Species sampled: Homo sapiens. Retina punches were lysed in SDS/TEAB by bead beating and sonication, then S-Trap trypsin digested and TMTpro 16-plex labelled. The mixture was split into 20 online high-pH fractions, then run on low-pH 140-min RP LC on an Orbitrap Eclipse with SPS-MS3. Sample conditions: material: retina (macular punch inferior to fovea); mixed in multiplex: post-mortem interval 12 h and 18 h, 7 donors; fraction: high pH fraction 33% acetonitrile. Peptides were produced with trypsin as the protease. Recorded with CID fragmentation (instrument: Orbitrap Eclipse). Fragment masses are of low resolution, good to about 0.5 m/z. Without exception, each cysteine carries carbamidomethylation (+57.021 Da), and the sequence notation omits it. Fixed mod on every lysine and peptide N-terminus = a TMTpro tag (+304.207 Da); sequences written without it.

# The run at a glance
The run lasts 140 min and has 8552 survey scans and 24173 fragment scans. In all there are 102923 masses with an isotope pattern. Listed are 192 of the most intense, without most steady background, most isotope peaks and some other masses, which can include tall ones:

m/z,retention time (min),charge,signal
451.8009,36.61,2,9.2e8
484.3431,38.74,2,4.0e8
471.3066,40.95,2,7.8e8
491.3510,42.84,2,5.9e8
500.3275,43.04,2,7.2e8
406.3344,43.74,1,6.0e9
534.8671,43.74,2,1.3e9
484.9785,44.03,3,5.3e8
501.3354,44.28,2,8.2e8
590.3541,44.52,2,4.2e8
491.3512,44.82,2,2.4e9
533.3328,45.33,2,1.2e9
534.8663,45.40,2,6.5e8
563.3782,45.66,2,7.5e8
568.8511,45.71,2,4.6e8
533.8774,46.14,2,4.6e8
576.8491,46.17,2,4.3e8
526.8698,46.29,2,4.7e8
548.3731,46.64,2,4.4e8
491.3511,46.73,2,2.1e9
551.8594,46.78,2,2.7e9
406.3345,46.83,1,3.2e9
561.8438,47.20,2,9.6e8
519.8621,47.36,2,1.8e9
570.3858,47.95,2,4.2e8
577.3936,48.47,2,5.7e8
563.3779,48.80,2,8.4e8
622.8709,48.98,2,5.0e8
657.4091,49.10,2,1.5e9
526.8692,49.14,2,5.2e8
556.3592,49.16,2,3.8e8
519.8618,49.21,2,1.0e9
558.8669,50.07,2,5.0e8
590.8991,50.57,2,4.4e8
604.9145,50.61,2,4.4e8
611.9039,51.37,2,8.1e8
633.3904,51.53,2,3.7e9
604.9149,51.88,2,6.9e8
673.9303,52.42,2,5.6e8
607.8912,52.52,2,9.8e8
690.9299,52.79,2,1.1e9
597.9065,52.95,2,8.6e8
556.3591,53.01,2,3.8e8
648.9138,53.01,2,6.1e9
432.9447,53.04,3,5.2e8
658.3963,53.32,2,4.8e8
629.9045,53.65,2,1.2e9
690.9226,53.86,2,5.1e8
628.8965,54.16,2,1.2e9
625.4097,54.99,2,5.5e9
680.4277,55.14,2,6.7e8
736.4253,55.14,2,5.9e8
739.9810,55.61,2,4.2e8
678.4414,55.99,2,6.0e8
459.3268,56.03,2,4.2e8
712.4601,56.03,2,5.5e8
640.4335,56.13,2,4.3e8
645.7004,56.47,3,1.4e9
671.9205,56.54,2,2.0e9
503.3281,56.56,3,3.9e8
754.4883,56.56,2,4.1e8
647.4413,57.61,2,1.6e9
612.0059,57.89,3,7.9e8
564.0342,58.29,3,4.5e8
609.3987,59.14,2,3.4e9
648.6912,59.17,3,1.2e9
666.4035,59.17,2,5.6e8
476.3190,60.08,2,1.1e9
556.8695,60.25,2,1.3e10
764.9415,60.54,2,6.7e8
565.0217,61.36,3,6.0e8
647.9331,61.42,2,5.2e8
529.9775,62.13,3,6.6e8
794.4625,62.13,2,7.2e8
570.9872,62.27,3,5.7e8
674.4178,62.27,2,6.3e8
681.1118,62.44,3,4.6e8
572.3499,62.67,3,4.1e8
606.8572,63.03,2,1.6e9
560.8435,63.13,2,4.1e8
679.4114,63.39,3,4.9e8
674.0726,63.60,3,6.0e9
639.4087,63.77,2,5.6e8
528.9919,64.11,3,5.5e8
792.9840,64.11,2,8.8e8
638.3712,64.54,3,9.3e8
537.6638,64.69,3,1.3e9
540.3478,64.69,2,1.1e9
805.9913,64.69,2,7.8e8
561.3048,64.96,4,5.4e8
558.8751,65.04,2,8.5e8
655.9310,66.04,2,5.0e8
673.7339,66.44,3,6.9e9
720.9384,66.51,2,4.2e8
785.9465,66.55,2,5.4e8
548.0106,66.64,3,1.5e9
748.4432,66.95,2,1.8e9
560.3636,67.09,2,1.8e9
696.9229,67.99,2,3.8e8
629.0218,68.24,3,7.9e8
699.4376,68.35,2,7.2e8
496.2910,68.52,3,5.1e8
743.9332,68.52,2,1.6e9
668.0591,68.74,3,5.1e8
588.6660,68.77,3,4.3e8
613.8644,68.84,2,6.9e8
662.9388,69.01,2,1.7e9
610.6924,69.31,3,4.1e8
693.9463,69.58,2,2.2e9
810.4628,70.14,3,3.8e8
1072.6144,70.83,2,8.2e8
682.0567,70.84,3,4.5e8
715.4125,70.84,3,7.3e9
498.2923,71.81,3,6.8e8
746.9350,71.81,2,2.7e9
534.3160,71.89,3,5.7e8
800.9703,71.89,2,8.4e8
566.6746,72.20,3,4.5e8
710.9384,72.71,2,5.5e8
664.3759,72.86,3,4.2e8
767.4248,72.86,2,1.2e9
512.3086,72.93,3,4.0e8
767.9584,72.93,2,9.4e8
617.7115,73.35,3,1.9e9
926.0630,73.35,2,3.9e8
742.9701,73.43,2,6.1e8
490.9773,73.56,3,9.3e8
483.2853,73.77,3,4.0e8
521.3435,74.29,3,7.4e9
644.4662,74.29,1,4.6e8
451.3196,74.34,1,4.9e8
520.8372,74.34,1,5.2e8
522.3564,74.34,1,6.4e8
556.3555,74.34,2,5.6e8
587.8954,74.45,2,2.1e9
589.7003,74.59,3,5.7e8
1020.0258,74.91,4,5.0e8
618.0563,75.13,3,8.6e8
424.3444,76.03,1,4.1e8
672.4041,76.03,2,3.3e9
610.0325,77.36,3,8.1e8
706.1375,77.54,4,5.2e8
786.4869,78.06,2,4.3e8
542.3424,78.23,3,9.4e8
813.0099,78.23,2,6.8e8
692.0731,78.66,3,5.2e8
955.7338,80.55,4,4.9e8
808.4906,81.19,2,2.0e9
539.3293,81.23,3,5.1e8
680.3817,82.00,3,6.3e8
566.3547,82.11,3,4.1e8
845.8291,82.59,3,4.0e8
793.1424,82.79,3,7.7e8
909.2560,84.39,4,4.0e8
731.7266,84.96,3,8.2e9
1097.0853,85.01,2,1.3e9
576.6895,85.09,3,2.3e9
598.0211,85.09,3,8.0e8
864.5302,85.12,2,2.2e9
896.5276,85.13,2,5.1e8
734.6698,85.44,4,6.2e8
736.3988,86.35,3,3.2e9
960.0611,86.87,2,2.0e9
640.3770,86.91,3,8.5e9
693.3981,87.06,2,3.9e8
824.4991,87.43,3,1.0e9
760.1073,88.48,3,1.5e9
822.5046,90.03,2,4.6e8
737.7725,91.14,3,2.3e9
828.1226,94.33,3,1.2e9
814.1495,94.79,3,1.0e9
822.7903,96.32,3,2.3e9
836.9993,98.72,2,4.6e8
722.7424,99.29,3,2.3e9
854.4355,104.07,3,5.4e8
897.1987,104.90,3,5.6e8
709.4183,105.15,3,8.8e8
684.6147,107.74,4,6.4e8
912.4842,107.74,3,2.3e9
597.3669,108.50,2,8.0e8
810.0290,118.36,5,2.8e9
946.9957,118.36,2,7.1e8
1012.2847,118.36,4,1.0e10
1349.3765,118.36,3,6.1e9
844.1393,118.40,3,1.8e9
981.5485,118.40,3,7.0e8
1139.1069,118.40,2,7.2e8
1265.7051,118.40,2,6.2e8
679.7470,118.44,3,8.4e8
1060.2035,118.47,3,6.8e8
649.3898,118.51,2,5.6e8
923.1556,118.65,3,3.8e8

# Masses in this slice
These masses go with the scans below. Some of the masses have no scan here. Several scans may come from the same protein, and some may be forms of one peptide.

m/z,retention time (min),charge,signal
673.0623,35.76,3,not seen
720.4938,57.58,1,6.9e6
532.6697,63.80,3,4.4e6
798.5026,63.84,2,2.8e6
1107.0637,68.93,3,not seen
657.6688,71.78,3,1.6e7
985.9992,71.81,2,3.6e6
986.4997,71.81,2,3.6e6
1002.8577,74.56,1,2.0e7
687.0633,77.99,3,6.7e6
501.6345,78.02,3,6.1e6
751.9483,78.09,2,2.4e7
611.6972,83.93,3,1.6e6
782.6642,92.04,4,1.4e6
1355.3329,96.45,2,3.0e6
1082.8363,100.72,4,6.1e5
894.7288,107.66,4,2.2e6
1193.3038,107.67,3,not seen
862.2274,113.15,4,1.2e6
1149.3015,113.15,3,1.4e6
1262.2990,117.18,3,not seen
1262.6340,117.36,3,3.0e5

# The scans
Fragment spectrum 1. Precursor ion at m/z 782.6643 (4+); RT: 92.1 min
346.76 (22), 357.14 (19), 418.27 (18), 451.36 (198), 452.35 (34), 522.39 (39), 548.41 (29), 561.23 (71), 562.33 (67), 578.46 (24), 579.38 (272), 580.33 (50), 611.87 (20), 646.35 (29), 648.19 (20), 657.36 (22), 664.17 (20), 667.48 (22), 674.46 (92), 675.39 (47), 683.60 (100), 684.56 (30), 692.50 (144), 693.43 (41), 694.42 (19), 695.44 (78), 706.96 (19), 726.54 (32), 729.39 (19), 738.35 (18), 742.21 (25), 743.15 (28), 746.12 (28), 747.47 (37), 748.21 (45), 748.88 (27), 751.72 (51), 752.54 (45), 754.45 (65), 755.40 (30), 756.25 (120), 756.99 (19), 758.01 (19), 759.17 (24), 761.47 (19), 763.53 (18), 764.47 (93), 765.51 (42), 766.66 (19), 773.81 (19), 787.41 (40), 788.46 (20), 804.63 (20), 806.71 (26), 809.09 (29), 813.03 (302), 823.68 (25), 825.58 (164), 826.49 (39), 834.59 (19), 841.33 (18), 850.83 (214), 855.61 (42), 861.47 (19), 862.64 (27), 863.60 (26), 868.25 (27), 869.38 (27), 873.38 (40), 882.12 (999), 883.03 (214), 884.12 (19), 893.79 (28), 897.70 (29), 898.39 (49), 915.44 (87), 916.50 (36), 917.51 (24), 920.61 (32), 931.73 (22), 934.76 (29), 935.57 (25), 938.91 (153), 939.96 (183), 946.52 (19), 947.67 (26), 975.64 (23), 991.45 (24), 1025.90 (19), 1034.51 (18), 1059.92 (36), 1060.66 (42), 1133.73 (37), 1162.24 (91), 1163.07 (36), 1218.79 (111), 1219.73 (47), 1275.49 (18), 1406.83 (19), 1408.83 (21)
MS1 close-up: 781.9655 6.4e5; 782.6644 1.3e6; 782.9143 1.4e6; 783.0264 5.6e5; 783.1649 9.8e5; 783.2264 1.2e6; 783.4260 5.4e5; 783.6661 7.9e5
Possible peptides:
  VEAAHCAACDLFIPMQFGIIQK (0.99)
Explained peaks: 451.36 -> y1 | 452.35 -> y1 iso1 | 579.38 -> y2 | 580.33 -> y2 iso1 | 674.46 -> y3-H2O | 683.60 -> y9++ | 692.50 -> y3 | 693.43 -> y3 iso1 | 825.58 -> b12++ | 862.64 -> y5 | 882.12 -> b13++ | 1133.73 -> b17++ | 1162.24 -> b18++ | 1218.79 -> b19++

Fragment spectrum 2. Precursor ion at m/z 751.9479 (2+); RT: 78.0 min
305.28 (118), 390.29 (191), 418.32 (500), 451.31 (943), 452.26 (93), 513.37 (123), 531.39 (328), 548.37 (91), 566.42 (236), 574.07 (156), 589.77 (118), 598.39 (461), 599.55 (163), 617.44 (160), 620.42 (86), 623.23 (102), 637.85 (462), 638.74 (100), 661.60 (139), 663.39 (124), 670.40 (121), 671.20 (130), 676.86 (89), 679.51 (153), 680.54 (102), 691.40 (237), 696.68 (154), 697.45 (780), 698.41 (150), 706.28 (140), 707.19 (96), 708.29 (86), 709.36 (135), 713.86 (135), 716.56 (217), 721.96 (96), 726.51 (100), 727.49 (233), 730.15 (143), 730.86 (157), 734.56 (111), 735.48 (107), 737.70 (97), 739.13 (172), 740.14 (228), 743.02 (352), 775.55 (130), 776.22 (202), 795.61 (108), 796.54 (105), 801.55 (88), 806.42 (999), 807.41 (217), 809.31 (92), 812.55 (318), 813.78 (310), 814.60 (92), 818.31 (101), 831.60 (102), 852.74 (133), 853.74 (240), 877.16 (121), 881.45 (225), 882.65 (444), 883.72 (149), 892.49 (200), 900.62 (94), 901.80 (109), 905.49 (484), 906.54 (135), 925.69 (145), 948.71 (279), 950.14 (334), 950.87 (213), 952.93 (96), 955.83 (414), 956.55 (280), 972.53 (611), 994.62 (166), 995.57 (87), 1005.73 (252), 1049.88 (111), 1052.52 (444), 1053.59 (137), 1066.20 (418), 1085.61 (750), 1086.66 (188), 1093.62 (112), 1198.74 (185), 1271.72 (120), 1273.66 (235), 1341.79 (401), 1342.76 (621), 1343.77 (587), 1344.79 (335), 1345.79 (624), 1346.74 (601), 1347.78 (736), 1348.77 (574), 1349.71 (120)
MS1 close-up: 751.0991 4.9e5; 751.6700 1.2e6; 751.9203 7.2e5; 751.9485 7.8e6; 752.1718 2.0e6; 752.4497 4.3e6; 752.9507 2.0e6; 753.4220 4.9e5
Possible peptides:
  LLCDVFK (0.99)
Explained peaks: 390.29 -> a1 | 418.32 -> b1 | 451.31 -> y1 | 452.26 -> y1 iso1 | 513.37 -> b2-H2O | 531.39 -> b2 | 598.39 -> y2 | 599.55 -> y2 iso1 | 663.39 -> a3 | 691.40 -> b3 | 697.45 -> y3 | 698.41 -> y3 iso1 | 743.02 -> prec-H2O++ | 806.42 -> b4 | 807.41 -> b4 iso1 | 812.55 -> y4 | 905.49 -> b5 | 906.54 -> b5 iso1 | 972.53 -> y5 | 1052.52 -> b6 | 1053.59 -> b6 iso1 | 1085.61 -> y6 | 1086.66 -> y6 iso1

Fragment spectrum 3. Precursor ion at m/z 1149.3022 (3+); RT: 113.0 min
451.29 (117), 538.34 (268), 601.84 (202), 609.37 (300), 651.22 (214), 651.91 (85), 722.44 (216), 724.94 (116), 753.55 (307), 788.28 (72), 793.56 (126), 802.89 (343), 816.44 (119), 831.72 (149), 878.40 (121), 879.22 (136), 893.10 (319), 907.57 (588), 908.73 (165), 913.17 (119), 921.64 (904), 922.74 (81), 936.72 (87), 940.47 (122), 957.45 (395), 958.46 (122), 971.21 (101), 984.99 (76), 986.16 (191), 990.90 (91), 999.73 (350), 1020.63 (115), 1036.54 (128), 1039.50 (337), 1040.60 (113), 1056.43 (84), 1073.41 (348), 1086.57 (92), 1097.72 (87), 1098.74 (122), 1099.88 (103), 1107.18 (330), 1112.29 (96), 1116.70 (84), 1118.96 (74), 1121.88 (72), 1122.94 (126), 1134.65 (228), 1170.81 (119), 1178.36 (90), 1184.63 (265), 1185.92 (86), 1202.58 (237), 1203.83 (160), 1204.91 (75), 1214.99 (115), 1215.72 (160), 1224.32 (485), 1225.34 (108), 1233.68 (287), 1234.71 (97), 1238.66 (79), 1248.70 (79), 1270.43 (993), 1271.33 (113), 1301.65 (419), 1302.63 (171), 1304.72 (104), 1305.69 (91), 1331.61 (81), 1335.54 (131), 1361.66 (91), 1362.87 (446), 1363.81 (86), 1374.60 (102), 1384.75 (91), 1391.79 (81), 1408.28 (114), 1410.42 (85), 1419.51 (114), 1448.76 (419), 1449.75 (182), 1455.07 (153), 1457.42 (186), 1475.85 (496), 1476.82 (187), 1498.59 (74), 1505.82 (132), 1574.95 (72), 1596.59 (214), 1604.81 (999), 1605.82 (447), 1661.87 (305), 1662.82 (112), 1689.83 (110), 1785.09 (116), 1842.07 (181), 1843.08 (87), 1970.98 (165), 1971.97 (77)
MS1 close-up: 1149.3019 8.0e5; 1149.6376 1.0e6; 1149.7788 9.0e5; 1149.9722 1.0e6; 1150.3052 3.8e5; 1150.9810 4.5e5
Possible peptides:
  EDYLDVYVFGVGPLVNQVNINALASK (0.99)
Explained peaks: 451.29 -> y1 | 538.34 -> y2 | 609.37 -> y3 | 722.44 -> y4 | 753.55 -> b10++ | 788.28 -> y12++ | 793.56 -> y5 | 802.89 -> b11++ | 893.10 -> y14++ | 907.57 -> y6 | 908.73 -> y6 iso1 | 921.64 -> y15++ | 936.72 -> b14++ | 940.47 -> b5 | 971.21 -> y16++ | 986.16 -> b15++ | 999.73 -> y17++ | 1020.63 -> y7 | 1039.50 -> b6 | 1040.60 -> b6 iso1 | 1073.41 -> y18++ | 1107.18 -> b17++ | 1116.70 -> y8-H2O | 1122.94 -> y19++ | 1134.65 -> y8 | 1184.63 -> b7-H2O | 1202.58 -> b7 | 1215.72 -> y9-H2O | 1233.68 -> y9 | 1234.71 -> y9 iso1 | 1270.43 -> b20++ | 1301.65 -> b8 | 1302.63 -> b8 iso1 | 1361.66 -> y10 | 1362.87 -> b22++ | 1410.42 -> b23-H2O++ | 1419.51 -> b23++ | 1448.76 -> b9 | 1449.75 -> b9 iso1 | 1455.07 -> b24++ | 1475.85 -> y11 | 1476.82 -> y11 iso1 | 1505.82 -> b10 | 1574.95 -> y12 | 1604.81 -> b11 | 1605.82 -> b11 iso1 | 1661.87 -> b12 | 1662.82 -> b12 iso1 | 1785.09 -> y14 | 1842.07 -> y15 | 1843.08 -> y15 iso1 | 1970.98 -> b15 | 1971.97 -> b15 iso1

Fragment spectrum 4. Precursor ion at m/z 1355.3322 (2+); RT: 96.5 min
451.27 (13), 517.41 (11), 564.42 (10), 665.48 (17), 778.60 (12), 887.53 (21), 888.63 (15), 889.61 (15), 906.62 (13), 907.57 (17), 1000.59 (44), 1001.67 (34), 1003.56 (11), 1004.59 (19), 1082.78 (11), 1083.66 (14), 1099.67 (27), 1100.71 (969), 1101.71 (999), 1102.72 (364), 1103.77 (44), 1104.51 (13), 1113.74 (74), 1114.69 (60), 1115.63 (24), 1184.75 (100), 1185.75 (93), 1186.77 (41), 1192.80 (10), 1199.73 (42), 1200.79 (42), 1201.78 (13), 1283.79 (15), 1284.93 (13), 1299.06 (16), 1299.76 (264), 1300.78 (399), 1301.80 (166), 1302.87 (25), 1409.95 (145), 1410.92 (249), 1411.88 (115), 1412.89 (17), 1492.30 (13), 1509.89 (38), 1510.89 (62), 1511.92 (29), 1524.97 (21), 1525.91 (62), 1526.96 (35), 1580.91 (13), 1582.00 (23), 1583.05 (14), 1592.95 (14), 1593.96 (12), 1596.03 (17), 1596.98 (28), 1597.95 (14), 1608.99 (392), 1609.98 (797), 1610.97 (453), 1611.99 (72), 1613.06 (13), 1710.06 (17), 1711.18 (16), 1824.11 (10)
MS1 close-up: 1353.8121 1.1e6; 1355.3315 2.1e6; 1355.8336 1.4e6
Possible peptides:
  LVNQQLLADPLVPPQLTIK as its M+1 isotope (0.95)
Explained peaks: 564.42 -> y2 | 665.48 -> y3 | 887.53 -> b5 | 906.62 -> y5 | 1000.59 -> b6 | 1001.67 -> b6 iso1 | 1100.71 -> y7 | 1113.74 -> b7 | 1114.69 -> b7 iso1 | 1184.75 -> b8 | 1185.75 -> b8 iso1 | 1199.73 -> y8 | 1299.76 -> b9 | 1409.95 -> y10 | 1509.89 -> b11 | 1524.97 -> y11 | 1608.99 -> b12

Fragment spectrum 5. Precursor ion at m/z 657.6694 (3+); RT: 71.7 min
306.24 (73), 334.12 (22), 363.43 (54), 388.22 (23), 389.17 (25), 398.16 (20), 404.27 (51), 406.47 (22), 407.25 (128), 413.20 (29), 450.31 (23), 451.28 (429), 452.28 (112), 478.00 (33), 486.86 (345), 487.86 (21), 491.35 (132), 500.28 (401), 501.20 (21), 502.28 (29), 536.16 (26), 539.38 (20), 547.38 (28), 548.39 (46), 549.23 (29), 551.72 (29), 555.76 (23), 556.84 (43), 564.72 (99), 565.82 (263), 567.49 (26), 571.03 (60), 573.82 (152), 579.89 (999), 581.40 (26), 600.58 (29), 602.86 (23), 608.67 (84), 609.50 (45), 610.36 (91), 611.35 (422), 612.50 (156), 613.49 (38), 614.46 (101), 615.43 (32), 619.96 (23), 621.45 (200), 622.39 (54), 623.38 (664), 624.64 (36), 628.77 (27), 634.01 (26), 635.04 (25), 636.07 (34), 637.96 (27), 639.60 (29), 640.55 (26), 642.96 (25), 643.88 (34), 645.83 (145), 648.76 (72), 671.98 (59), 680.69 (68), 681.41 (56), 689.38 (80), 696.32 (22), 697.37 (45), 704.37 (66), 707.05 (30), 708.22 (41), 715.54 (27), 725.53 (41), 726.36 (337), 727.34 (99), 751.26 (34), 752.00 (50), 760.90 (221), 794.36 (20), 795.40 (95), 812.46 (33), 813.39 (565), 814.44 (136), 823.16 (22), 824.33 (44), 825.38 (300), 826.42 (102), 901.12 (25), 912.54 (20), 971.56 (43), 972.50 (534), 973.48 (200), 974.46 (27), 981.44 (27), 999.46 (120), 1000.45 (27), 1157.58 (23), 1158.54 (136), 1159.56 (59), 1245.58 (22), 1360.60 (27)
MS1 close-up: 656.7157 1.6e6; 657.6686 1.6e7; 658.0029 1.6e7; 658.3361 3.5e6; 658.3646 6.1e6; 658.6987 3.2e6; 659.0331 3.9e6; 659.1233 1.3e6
Possible peptides:
  FSASQFWSDCK (0.99)
Explained peaks: 407.25 -> y4++ | 413.20 -> b5++ | 451.28 -> y1 | 486.86 -> b6++ | 491.35 -> y5-H2O++ | 500.28 -> y5++ | 539.38 -> b2 | 564.72 -> y6-H2O++ | 573.82 -> y6++ | 579.89 -> b7++ | 610.36 -> b3 | 611.35 -> y2 | 612.50 -> y2 iso1 | 614.46 -> b8-H2O++ | 623.38 -> b8++ | 637.96 -> y7++ | 697.37 -> b4 | 726.36 -> y3 | 727.34 -> y3 iso1 | 795.40 -> y4-H2O | 813.39 -> y4 | 814.44 -> y4 iso1 | 825.38 -> b5 | 826.42 -> b5 iso1 | 972.50 -> b6 | 973.48 -> b6 iso1 | 999.46 -> y5 | 1000.45 -> y5 iso1 | 1158.54 -> b7 | 1159.56 -> b7 iso1 | 1245.58 -> b8 | 1360.60 -> b9

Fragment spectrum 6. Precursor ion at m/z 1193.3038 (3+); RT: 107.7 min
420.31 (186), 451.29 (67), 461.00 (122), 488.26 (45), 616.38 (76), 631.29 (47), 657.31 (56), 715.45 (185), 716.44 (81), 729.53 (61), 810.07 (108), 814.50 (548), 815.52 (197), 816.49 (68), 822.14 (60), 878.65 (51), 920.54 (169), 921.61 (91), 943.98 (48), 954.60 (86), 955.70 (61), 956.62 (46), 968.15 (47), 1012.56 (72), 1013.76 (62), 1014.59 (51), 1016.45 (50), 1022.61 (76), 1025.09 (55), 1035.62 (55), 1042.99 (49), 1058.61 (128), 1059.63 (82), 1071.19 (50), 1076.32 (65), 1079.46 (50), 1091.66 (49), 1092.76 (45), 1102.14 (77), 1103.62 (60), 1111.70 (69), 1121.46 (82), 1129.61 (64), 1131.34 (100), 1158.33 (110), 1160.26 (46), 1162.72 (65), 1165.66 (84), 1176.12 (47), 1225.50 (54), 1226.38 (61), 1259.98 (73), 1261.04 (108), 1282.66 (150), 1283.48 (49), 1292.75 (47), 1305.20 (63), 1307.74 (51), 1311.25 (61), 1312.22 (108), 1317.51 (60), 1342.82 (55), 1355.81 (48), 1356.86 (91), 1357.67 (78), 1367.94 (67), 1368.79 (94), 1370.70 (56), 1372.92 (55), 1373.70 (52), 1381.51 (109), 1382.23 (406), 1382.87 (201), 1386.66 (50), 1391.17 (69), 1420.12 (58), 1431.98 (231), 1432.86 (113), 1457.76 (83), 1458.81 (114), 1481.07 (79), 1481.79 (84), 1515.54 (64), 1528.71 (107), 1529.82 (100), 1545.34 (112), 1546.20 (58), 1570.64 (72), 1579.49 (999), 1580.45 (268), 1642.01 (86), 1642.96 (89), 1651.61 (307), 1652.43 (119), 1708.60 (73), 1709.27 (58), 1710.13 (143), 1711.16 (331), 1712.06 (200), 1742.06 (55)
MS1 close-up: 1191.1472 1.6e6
Possible peptides:
  DPVVVPFPTMTFAEVLATYGTDKPDTR as its M+2 isotope (0.99)
Explained peaks: 420.31 -> b1 | 461.00 -> y5++ | 488.26 -> y4 | 616.38 -> b3 | 715.45 -> b4 | 716.44 -> b4 iso1 | 729.53 -> y10++ | 814.50 -> b5 | 815.52 -> b5 iso1 | 920.54 -> y5 | 921.61 -> y5 iso1 | 954.60 -> y23+++ | 968.15 -> b15++ | 1058.61 -> b7 | 1059.63 -> b7 iso1 | 1356.86 -> y9 | 1357.67 -> y9 iso1 | 1381.51 -> y22++ | 1457.76 -> y10 | 1528.71 -> y11 | 1529.82 -> y11 iso1 | 1642.01 -> y12 or b25-H2O++

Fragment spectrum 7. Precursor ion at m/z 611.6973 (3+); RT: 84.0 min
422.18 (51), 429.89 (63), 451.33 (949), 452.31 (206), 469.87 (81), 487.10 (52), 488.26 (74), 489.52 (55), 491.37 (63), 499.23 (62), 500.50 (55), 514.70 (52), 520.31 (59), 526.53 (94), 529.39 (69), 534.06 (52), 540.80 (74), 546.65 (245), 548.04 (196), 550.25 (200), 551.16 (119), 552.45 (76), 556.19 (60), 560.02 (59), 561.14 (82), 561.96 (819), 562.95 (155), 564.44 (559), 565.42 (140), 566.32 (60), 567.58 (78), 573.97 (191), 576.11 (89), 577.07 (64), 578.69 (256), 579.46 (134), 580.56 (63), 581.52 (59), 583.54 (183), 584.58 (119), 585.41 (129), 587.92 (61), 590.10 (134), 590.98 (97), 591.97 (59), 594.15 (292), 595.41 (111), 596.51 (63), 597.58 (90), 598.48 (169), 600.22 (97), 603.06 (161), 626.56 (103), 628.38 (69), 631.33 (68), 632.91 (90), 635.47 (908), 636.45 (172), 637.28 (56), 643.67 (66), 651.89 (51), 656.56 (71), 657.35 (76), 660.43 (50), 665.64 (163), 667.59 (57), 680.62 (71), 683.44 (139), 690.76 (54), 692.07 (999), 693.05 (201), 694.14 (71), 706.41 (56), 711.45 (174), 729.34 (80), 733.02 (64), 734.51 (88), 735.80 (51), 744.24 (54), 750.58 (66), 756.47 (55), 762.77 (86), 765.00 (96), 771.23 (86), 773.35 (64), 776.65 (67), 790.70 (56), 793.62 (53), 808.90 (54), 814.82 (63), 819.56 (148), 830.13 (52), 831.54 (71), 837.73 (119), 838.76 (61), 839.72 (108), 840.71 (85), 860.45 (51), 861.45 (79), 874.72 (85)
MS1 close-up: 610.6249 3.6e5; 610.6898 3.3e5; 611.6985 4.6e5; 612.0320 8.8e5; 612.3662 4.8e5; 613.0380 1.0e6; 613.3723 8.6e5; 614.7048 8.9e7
Possible peptides:
  QLDTVNFFLK (0.99)
Explained peaks: 451.33 -> y1 | 452.31 -> y1 iso1 | 561.96 -> b7++ | 564.44 -> y2 | 565.42 -> y2 iso1 | 635.47 -> b8++ | 692.07 -> b9++ | 711.45 -> y3 | 861.45 -> b5

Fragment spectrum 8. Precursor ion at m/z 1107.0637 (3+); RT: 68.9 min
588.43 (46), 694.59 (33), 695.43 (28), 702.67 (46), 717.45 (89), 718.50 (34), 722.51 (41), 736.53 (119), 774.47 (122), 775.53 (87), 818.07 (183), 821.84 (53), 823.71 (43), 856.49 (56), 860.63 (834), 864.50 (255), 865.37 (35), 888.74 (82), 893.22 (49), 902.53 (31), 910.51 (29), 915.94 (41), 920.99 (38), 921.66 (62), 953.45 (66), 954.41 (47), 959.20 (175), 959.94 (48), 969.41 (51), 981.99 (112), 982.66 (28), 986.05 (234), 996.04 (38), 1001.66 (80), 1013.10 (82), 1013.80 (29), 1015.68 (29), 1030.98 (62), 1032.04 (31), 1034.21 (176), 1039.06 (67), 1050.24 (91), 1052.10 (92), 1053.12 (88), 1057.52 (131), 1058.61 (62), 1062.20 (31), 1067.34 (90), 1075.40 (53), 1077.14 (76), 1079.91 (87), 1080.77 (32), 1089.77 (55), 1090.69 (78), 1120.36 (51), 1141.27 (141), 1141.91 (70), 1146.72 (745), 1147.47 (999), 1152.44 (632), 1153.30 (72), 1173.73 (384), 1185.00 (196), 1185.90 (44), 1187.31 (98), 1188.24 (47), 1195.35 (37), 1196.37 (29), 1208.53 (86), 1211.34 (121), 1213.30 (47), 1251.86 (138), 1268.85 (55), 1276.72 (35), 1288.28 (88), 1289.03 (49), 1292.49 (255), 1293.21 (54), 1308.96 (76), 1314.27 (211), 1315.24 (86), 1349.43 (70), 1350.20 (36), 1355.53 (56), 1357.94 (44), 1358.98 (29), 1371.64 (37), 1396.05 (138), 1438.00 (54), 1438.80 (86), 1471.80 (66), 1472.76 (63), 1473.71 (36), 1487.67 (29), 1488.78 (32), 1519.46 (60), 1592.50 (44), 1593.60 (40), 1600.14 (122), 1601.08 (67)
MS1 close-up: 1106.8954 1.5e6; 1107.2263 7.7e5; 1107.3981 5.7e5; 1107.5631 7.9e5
Possible peptides: unidentified

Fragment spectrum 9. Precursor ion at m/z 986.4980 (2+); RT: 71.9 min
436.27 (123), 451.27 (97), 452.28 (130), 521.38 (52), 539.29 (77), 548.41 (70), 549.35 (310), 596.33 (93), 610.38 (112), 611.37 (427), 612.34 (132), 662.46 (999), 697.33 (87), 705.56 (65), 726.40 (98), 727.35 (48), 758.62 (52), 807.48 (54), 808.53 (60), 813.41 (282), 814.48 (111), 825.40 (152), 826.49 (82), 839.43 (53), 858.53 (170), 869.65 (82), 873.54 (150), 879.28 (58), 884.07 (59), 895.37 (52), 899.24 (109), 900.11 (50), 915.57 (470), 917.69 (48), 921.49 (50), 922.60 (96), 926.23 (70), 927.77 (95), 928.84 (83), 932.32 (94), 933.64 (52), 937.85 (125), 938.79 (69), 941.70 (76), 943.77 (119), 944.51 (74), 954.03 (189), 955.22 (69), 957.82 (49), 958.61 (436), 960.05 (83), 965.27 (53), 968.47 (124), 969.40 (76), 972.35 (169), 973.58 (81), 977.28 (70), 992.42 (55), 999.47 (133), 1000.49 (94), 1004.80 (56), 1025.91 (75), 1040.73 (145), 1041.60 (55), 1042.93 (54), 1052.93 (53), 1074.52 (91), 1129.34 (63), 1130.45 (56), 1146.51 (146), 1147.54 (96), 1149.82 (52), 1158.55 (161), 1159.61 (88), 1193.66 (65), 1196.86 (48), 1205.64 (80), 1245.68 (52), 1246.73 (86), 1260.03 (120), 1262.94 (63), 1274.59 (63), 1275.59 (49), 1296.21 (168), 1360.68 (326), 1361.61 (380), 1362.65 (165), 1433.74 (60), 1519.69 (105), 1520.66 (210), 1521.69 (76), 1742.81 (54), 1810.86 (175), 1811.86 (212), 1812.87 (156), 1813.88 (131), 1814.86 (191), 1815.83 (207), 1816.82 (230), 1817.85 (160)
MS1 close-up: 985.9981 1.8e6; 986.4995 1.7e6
Possible peptides:
  FSASQFWSDCK as its M+1 isotope (0.98)
Explained peaks: 451.27 -> y1 | 452.28 -> b1 | 521.38 -> b2-H2O | 539.29 -> b2 | 610.38 -> b3 | 611.37 -> y2 | 612.34 -> y2 iso1 | 697.33 -> b4 | 726.40 -> y3 | 727.35 -> y3 iso1 | 807.48 -> b5-H2O | 808.53 -> b5-NH3 | 813.41 -> y4 | 814.48 -> y4 iso1 | 825.40 -> b5 | 826.49 -> b5 iso1 | 944.51 -> a6 | 972.35 -> b6 | 999.47 -> y5 | 1000.49 -> y5 iso1 | 1146.51 -> y6 | 1147.54 -> y6 iso1 | 1158.55 -> b7 | 1159.61 -> b7 iso1 | 1245.68 -> b8 | 1274.59 -> y7 | 1275.59 -> y7 iso1 | 1360.68 -> b9 | 1361.61 -> y8 | 1362.65 -> y8 iso1 | 1519.69 -> y10 | 1520.66 -> b10 | 1521.69 -> b10 iso1

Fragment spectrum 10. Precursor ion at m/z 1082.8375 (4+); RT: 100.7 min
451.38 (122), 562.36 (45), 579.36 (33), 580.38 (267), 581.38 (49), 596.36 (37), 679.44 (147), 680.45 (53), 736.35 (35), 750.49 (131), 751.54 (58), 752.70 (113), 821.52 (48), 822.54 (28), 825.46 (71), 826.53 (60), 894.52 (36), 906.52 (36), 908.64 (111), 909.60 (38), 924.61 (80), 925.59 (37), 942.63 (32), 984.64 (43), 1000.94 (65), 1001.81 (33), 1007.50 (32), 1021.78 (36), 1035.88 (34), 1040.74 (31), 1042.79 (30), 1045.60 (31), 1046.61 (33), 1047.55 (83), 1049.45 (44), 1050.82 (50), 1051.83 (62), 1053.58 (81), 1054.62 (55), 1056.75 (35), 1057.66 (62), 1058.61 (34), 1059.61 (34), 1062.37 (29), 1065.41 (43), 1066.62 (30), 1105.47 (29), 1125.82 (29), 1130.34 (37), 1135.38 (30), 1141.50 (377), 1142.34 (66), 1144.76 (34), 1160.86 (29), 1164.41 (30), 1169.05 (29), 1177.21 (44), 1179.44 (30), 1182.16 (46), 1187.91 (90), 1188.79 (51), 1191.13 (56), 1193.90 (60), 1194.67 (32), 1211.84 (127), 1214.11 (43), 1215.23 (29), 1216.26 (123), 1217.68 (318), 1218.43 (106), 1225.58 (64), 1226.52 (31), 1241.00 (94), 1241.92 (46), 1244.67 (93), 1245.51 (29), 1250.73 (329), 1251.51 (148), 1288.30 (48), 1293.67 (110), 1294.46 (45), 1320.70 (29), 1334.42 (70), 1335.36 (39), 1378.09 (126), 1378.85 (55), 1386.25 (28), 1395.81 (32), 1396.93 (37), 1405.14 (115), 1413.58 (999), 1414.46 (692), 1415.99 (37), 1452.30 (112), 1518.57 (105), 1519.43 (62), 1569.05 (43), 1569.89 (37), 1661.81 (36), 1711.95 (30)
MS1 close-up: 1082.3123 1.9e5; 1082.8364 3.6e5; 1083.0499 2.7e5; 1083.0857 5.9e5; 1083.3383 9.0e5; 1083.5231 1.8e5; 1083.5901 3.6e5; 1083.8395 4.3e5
Possible peptides:
  GLQGVGPGSNDETLLSAVASALHTSSAPITGQVSAAVEK (0.90)
Explained peaks: 451.38 -> y1 | 562.36 -> y2-H2O | 580.38 -> y2 | 581.38 -> y2 iso1 | 679.44 -> y3 | 680.45 -> y3 iso1 | 750.49 -> y4 | 751.54 -> y4 iso1 | 752.70 -> y12++ | 821.52 -> y5 | 822.54 -> y5 iso1 | 908.64 -> y6 | 909.60 -> y6 iso1 | 1047.55 -> y29-H2O+++ or y29-NH3+++ | 1053.58 -> y29+++ | 1057.66 -> b9 | 1058.61 -> b9 iso1 | 1217.68 -> y35-H2O+++ or b36+++ | 1293.67 -> y10 or y24++ | 1334.42 -> b25++ | 1378.09 -> b26++ | 1413.58 -> b27++ | 1518.57 -> b29++

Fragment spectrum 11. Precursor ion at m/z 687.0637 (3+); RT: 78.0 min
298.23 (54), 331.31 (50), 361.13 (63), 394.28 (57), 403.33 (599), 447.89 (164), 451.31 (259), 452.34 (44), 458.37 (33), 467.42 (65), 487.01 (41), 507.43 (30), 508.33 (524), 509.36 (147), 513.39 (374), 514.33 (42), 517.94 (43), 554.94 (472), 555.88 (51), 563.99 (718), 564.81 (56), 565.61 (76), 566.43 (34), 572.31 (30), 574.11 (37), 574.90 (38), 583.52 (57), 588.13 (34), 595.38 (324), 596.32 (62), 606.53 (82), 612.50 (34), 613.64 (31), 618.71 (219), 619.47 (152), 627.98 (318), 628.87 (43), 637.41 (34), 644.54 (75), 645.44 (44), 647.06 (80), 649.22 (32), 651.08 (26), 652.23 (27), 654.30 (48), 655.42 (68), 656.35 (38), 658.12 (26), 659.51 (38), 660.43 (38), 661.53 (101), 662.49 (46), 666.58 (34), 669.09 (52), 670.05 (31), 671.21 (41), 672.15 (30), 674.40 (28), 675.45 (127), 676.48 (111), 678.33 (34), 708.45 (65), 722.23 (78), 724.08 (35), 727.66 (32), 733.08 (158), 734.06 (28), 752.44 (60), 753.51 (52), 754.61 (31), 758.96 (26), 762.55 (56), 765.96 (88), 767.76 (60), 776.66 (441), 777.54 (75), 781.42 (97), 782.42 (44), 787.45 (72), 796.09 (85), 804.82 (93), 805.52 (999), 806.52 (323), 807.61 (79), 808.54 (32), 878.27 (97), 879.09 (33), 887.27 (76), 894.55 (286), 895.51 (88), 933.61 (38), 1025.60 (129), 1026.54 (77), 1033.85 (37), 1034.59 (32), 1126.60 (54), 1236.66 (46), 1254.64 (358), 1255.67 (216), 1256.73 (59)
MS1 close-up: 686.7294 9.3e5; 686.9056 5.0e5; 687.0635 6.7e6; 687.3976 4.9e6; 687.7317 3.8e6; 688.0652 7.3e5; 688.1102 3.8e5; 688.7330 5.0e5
Possible peptides:
  VDVYIMTQPLSGK (0.99)
Explained peaks: 403.33 -> y5++ | 447.89 -> b5++ | 451.31 -> y1 | 452.34 -> y1 iso1 | 467.42 -> y6++ | 508.33 -> y2 | 509.36 -> y2 iso1 | 513.39 -> b6++ | 517.94 -> y7++ | 554.94 -> b7-H2O++ | 563.99 -> b7++ | 595.38 -> y3 | 596.32 -> y3 iso1 | 627.98 -> b8++ | 708.45 -> y4 | 733.08 -> b10++ | 776.66 -> b11++ | 781.42 -> b4 | 782.42 -> b4 iso1 | 796.09 -> b12-H2O++ | 804.82 -> b12++ | 805.52 -> y5 | 806.52 -> y5 iso1 | 894.55 -> b5 | 895.51 -> b5 iso1 | 933.61 -> y6 | 1025.60 -> b6 | 1026.54 -> b6 iso1 | 1034.59 -> y7 | 1126.60 -> b7 | 1254.64 -> b8 | 1255.67 -> b8 iso1

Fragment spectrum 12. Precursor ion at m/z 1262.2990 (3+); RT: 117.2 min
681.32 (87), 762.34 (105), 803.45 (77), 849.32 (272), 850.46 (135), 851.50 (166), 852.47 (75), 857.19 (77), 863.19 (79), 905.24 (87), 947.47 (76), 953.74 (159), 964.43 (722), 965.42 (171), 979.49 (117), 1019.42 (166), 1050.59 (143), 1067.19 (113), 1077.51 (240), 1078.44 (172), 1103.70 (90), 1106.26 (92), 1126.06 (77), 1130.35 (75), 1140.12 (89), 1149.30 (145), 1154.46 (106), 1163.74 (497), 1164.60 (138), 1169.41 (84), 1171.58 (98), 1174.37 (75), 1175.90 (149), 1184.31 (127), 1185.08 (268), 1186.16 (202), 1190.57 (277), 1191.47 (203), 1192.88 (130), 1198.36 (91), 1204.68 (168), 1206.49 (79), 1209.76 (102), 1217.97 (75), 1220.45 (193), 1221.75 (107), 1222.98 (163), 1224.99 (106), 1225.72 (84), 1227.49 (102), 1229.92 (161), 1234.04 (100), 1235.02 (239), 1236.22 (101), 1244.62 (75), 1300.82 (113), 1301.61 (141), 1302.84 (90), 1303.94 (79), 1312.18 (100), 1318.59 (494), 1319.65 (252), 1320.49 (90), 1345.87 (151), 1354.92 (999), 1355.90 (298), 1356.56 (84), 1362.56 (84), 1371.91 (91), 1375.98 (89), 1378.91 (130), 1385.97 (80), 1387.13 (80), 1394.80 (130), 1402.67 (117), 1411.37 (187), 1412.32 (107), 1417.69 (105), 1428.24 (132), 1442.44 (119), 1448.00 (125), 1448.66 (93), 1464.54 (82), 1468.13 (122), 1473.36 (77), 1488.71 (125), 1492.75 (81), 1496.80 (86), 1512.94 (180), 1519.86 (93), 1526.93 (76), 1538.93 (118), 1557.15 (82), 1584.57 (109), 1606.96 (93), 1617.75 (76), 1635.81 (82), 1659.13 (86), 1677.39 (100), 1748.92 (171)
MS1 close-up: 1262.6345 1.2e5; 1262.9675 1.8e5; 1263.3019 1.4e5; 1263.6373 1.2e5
Possible peptides:
  SFAAGIQALGGTNINDAMLM[+15.9949]AVQLLDSSNQEER (0.95)
Explained peaks: 681.32 -> b4 | 762.34 -> y6 | 803.45 -> b14++ | 849.32 -> y7 | 850.46 -> y7 iso1 | 851.50 -> b6 | 852.47 -> b6 iso1 | 947.47 -> y8-NH3 | 953.74 -> b17++ | 964.43 -> y8 | 965.42 -> y8 iso1 | 979.49 -> b7 | 1050.59 -> b8 | 1077.51 -> y9 | 1078.44 -> y9 iso1 | 1149.30 -> b20++ | 1163.74 -> b9 | 1164.60 -> b9 iso1 | 1190.57 -> y10 | 1191.47 -> y10 iso1 | 1301.61 -> y11-NH3 | 1318.59 -> y11 | 1319.65 -> y11 iso1 | 1345.87 -> b24-H2O++ | 1354.92 -> b24++ | 1411.37 -> b25++ | 1417.69 -> y12 | 1488.71 -> y13 | 1492.75 -> b13 | 1617.75 -> y14-H2O | 1635.81 -> y14 | 1748.92 -> y15

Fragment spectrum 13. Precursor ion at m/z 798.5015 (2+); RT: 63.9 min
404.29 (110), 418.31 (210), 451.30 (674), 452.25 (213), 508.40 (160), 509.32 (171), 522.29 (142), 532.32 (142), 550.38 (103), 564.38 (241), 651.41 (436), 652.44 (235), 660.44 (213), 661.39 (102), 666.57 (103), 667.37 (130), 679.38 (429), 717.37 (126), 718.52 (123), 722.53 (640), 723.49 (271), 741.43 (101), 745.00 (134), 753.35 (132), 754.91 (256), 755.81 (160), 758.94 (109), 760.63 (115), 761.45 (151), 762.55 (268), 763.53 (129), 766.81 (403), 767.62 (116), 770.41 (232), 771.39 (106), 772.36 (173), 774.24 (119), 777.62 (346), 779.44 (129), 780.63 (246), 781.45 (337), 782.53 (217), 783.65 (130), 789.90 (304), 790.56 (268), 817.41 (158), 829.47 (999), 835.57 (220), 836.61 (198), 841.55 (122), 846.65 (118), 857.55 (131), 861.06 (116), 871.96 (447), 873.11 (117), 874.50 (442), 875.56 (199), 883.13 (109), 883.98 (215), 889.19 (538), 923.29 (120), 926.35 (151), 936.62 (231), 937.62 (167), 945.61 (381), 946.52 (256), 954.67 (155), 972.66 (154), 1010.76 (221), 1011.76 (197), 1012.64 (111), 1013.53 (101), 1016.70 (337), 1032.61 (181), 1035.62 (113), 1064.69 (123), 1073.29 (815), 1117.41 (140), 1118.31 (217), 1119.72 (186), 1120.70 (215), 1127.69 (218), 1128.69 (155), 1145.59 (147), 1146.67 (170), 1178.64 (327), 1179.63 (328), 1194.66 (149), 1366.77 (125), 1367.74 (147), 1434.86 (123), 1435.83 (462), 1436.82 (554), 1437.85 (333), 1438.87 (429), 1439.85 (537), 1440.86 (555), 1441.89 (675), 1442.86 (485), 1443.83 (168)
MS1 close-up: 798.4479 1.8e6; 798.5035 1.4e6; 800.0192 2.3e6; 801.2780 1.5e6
Possible peptides:
  LNQTIASLK (0.99)
Explained peaks: 418.31 -> b1 | 451.30 -> y1 | 452.25 -> y1 iso1 | 532.32 -> b2 | 564.38 -> y2 | 651.41 -> y3 | 652.44 -> y3 iso1 | 660.44 -> b3 | 661.39 -> b3 iso1 | 722.53 -> y4 | 723.49 -> y4 iso1 | 761.45 -> b4 | 835.57 -> y5 | 874.50 -> b5 | 875.56 -> b5 iso1 | 936.62 -> y6 | 937.62 -> y6 iso1 | 945.61 -> b6 | 946.52 -> b6 iso1 | 1032.61 -> b7 | 1064.69 -> y7 | 1127.69 -> b8-H2O | 1145.59 -> b8 | 1178.64 -> y8

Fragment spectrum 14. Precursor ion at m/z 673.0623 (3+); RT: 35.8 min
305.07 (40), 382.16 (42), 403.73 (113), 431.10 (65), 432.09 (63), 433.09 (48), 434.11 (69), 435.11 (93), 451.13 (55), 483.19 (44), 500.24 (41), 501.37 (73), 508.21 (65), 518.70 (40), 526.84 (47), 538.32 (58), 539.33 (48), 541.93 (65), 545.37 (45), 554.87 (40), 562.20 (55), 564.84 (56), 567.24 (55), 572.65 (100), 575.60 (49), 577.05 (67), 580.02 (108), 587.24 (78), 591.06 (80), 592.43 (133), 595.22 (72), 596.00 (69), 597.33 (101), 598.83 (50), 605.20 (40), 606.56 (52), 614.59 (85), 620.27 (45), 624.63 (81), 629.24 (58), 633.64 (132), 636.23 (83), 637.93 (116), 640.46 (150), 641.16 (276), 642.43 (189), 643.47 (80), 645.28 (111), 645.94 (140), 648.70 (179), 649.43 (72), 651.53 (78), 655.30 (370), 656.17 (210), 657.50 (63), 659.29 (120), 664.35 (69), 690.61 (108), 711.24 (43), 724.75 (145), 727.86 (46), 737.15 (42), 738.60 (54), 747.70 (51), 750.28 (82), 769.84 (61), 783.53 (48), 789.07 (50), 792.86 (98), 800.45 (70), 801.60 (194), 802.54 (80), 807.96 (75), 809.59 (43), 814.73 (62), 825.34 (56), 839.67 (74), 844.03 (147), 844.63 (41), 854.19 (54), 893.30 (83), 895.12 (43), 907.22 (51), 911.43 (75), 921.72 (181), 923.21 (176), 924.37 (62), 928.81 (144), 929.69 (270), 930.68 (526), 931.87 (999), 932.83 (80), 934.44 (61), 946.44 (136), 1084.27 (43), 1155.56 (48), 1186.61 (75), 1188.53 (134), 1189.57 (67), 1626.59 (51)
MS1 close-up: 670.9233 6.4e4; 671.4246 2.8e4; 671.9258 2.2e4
Possible peptides: not identified

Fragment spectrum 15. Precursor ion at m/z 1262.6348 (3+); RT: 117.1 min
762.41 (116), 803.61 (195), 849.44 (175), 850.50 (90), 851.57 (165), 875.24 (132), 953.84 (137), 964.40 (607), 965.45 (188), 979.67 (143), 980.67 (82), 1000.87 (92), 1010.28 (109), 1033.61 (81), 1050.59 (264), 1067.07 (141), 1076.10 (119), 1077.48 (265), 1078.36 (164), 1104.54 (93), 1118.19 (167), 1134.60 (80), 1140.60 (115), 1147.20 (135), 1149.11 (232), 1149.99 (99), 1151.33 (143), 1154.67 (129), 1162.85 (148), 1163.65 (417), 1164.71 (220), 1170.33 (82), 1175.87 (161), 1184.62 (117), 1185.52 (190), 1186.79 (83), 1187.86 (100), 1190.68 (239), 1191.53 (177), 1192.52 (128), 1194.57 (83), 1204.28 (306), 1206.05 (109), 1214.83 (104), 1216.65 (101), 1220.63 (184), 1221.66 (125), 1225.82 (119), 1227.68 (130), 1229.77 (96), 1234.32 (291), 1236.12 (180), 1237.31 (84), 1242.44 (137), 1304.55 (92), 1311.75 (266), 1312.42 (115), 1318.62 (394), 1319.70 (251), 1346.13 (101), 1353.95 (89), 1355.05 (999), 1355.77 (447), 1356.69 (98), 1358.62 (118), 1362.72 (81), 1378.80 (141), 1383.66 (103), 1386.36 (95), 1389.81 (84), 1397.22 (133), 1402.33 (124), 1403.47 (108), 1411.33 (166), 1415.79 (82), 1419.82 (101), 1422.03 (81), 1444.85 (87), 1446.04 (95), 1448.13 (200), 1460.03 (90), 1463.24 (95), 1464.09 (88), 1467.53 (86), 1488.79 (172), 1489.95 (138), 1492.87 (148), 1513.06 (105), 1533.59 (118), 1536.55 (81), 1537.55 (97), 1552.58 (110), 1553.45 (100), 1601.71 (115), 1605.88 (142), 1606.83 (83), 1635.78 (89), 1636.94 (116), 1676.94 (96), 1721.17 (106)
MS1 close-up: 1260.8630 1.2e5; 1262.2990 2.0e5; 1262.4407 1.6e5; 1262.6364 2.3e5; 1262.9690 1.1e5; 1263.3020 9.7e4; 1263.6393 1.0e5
Possible peptides:
  SFAAGIQALGGTNINDAMLM[+15.9949]AVQLLDSSNQEER as its M+1 isotope (0.75)
  SFAAGIQALGGTNINDAM[+15.9949]LMAVQLLDSSNQEER as its M+1 isotope (0.20)
Explained peaks, assuming the first: 762.41 -> y6 | 849.44 -> y7 | 850.50 -> y7 iso1 | 851.57 -> b6 | 964.40 -> y8 | 965.45 -> y8 iso1 | 1033.61 -> y18++ or b8-NH3 | 1050.59 -> b8 | 1077.48 -> y9 | 1078.36 -> y9 iso1 | 1147.20 -> y20++ | 1149.11 -> b20++ | 1163.65 -> b9 | 1164.71 -> b9 iso1 | 1184.62 -> b21++ | 1190.68 -> y10 | 1191.53 -> y10 iso1 | 1204.28 -> y21++ | 1220.63 -> b10 | 1221.66 -> b10 iso1 | 1234.32 -> b22++ | 1311.75 -> y24++ | 1318.62 -> y11 | 1319.70 -> y11 iso1 | 1355.05 -> b24++ | 1378.80 -> b12 | 1411.33 -> b25++ | 1488.79 -> y13 | 1489.95 -> y13 iso1 | 1492.87 -> b13 | 1605.88 -> b14 | 1606.83 -> b14 iso1 | 1635.78 -> y14 | 1676.94 -> b30++

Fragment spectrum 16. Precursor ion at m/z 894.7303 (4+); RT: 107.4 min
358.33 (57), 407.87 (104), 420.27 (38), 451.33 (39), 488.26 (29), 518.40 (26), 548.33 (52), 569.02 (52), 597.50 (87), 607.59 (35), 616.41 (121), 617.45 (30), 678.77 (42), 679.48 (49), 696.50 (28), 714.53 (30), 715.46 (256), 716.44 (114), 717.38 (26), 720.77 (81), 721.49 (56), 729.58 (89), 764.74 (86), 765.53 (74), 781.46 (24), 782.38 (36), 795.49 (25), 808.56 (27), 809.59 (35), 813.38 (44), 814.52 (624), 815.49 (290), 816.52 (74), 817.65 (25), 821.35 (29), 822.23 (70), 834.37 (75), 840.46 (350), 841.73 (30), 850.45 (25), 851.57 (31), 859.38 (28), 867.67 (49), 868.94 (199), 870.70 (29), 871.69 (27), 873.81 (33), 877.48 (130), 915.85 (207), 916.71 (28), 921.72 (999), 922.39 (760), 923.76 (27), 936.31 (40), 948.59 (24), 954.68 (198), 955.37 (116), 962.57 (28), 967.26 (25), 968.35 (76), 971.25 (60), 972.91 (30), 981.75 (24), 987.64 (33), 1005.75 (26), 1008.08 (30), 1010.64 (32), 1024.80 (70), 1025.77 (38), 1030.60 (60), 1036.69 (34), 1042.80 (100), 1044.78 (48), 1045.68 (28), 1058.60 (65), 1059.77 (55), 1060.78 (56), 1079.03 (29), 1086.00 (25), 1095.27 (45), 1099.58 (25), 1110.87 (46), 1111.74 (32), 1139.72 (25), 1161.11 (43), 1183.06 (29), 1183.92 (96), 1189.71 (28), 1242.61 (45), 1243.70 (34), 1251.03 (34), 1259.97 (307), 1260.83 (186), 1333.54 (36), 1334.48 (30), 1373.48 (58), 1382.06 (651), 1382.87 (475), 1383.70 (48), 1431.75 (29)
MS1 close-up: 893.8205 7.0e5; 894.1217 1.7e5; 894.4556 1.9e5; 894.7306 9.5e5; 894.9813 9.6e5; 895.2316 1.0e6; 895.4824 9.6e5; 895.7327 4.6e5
Possible peptides:
  DPVVVPFPTMTFAEVLATYGTDKPDTR (0.99)
Explained peaks: 407.87 -> b5++ | 420.27 -> b1 | 488.26 -> y4 | 597.50 -> y8++ | 616.41 -> b3 | 617.45 -> b3 iso1 | 715.46 -> b4 | 716.44 -> b4 iso1 | 729.58 -> y10++ | 814.52 -> b5 | 815.49 -> b5 iso1 | 840.46 -> y20+++ | 915.85 -> y22-H2O+++ or y22-NH3+++ | 921.72 -> y22+++ | 954.68 -> y23+++ | 1058.60 -> b7 | 1059.77 -> b7 iso1 | 1259.97 -> y20++ | 1382.06 -> y22++

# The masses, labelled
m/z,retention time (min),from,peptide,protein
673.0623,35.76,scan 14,not assigned,-
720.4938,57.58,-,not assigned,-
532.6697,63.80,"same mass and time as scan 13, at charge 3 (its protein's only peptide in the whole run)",LNQTIASLK,TRIM4 (rests on one peptide)
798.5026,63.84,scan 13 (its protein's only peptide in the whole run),LNQTIASLK,TRIM4 (rests on one peptide)
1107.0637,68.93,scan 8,not assigned,-
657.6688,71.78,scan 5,FSASQFWSDCK,SLC27A6
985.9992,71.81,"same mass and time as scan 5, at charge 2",FSASQFWSDCK,SLC27A6
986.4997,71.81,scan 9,FSASQFWSDCK as its M+1 isotope,SLC27A6
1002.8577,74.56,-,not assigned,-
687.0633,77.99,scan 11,VDVYIMTQPLSGK,PITPNM1
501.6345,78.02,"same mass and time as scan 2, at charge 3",LLCDVFK,SLC27A6
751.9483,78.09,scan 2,LLCDVFK,SLC27A6
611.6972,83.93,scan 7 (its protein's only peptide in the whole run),QLDTVNFFLK,SPG11 (rests on one peptide)
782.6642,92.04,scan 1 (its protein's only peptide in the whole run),VEAAHCAACDLFIPMQFGIIQK,AKAP8L (rests on one peptide)
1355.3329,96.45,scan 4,LVNQQLLADPLVPPQLTIK as its M+1 isotope,NDUFS1
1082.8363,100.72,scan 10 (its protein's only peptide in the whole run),GLQGVGPGSNDETLLSAVASALHTSSAPITGQVSAAVEK,MBD2 (rests on one peptide)
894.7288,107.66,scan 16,DPVVVPFPTMTFAEVLATYGTDKPDTR,DARS2
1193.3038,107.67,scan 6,DPVVVPFPTMTFAEVLATYGTDKPDTR as its M+2 isotope,DARS2
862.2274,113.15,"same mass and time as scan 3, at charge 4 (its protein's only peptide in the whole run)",EDYLDVYVFGVGPLVNQVNINALASK,CFB (rests on one peptide)
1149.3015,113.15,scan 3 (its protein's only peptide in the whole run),EDYLDVYVFGVGPLVNQVNINALASK,CFB (rests on one peptide)
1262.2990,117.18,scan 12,SFAAGIQALGGTNINDAMLM[+15.9949]AVQLLDSSNQEER,ITIH4
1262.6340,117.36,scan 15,SFAAGIQALGGTNINDAMLM[+15.9949]AVQLLDSSNQEER as its M+1 isotope (site uncertain),ITIH4

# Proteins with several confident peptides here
- Scans 2, 5 and 9: 2 peptides of Long-chain fatty acid transport protein 6 (SLC27A6, Q9Y2P4). These scans cover residues 291-301 and 448-454 of its 619 residues.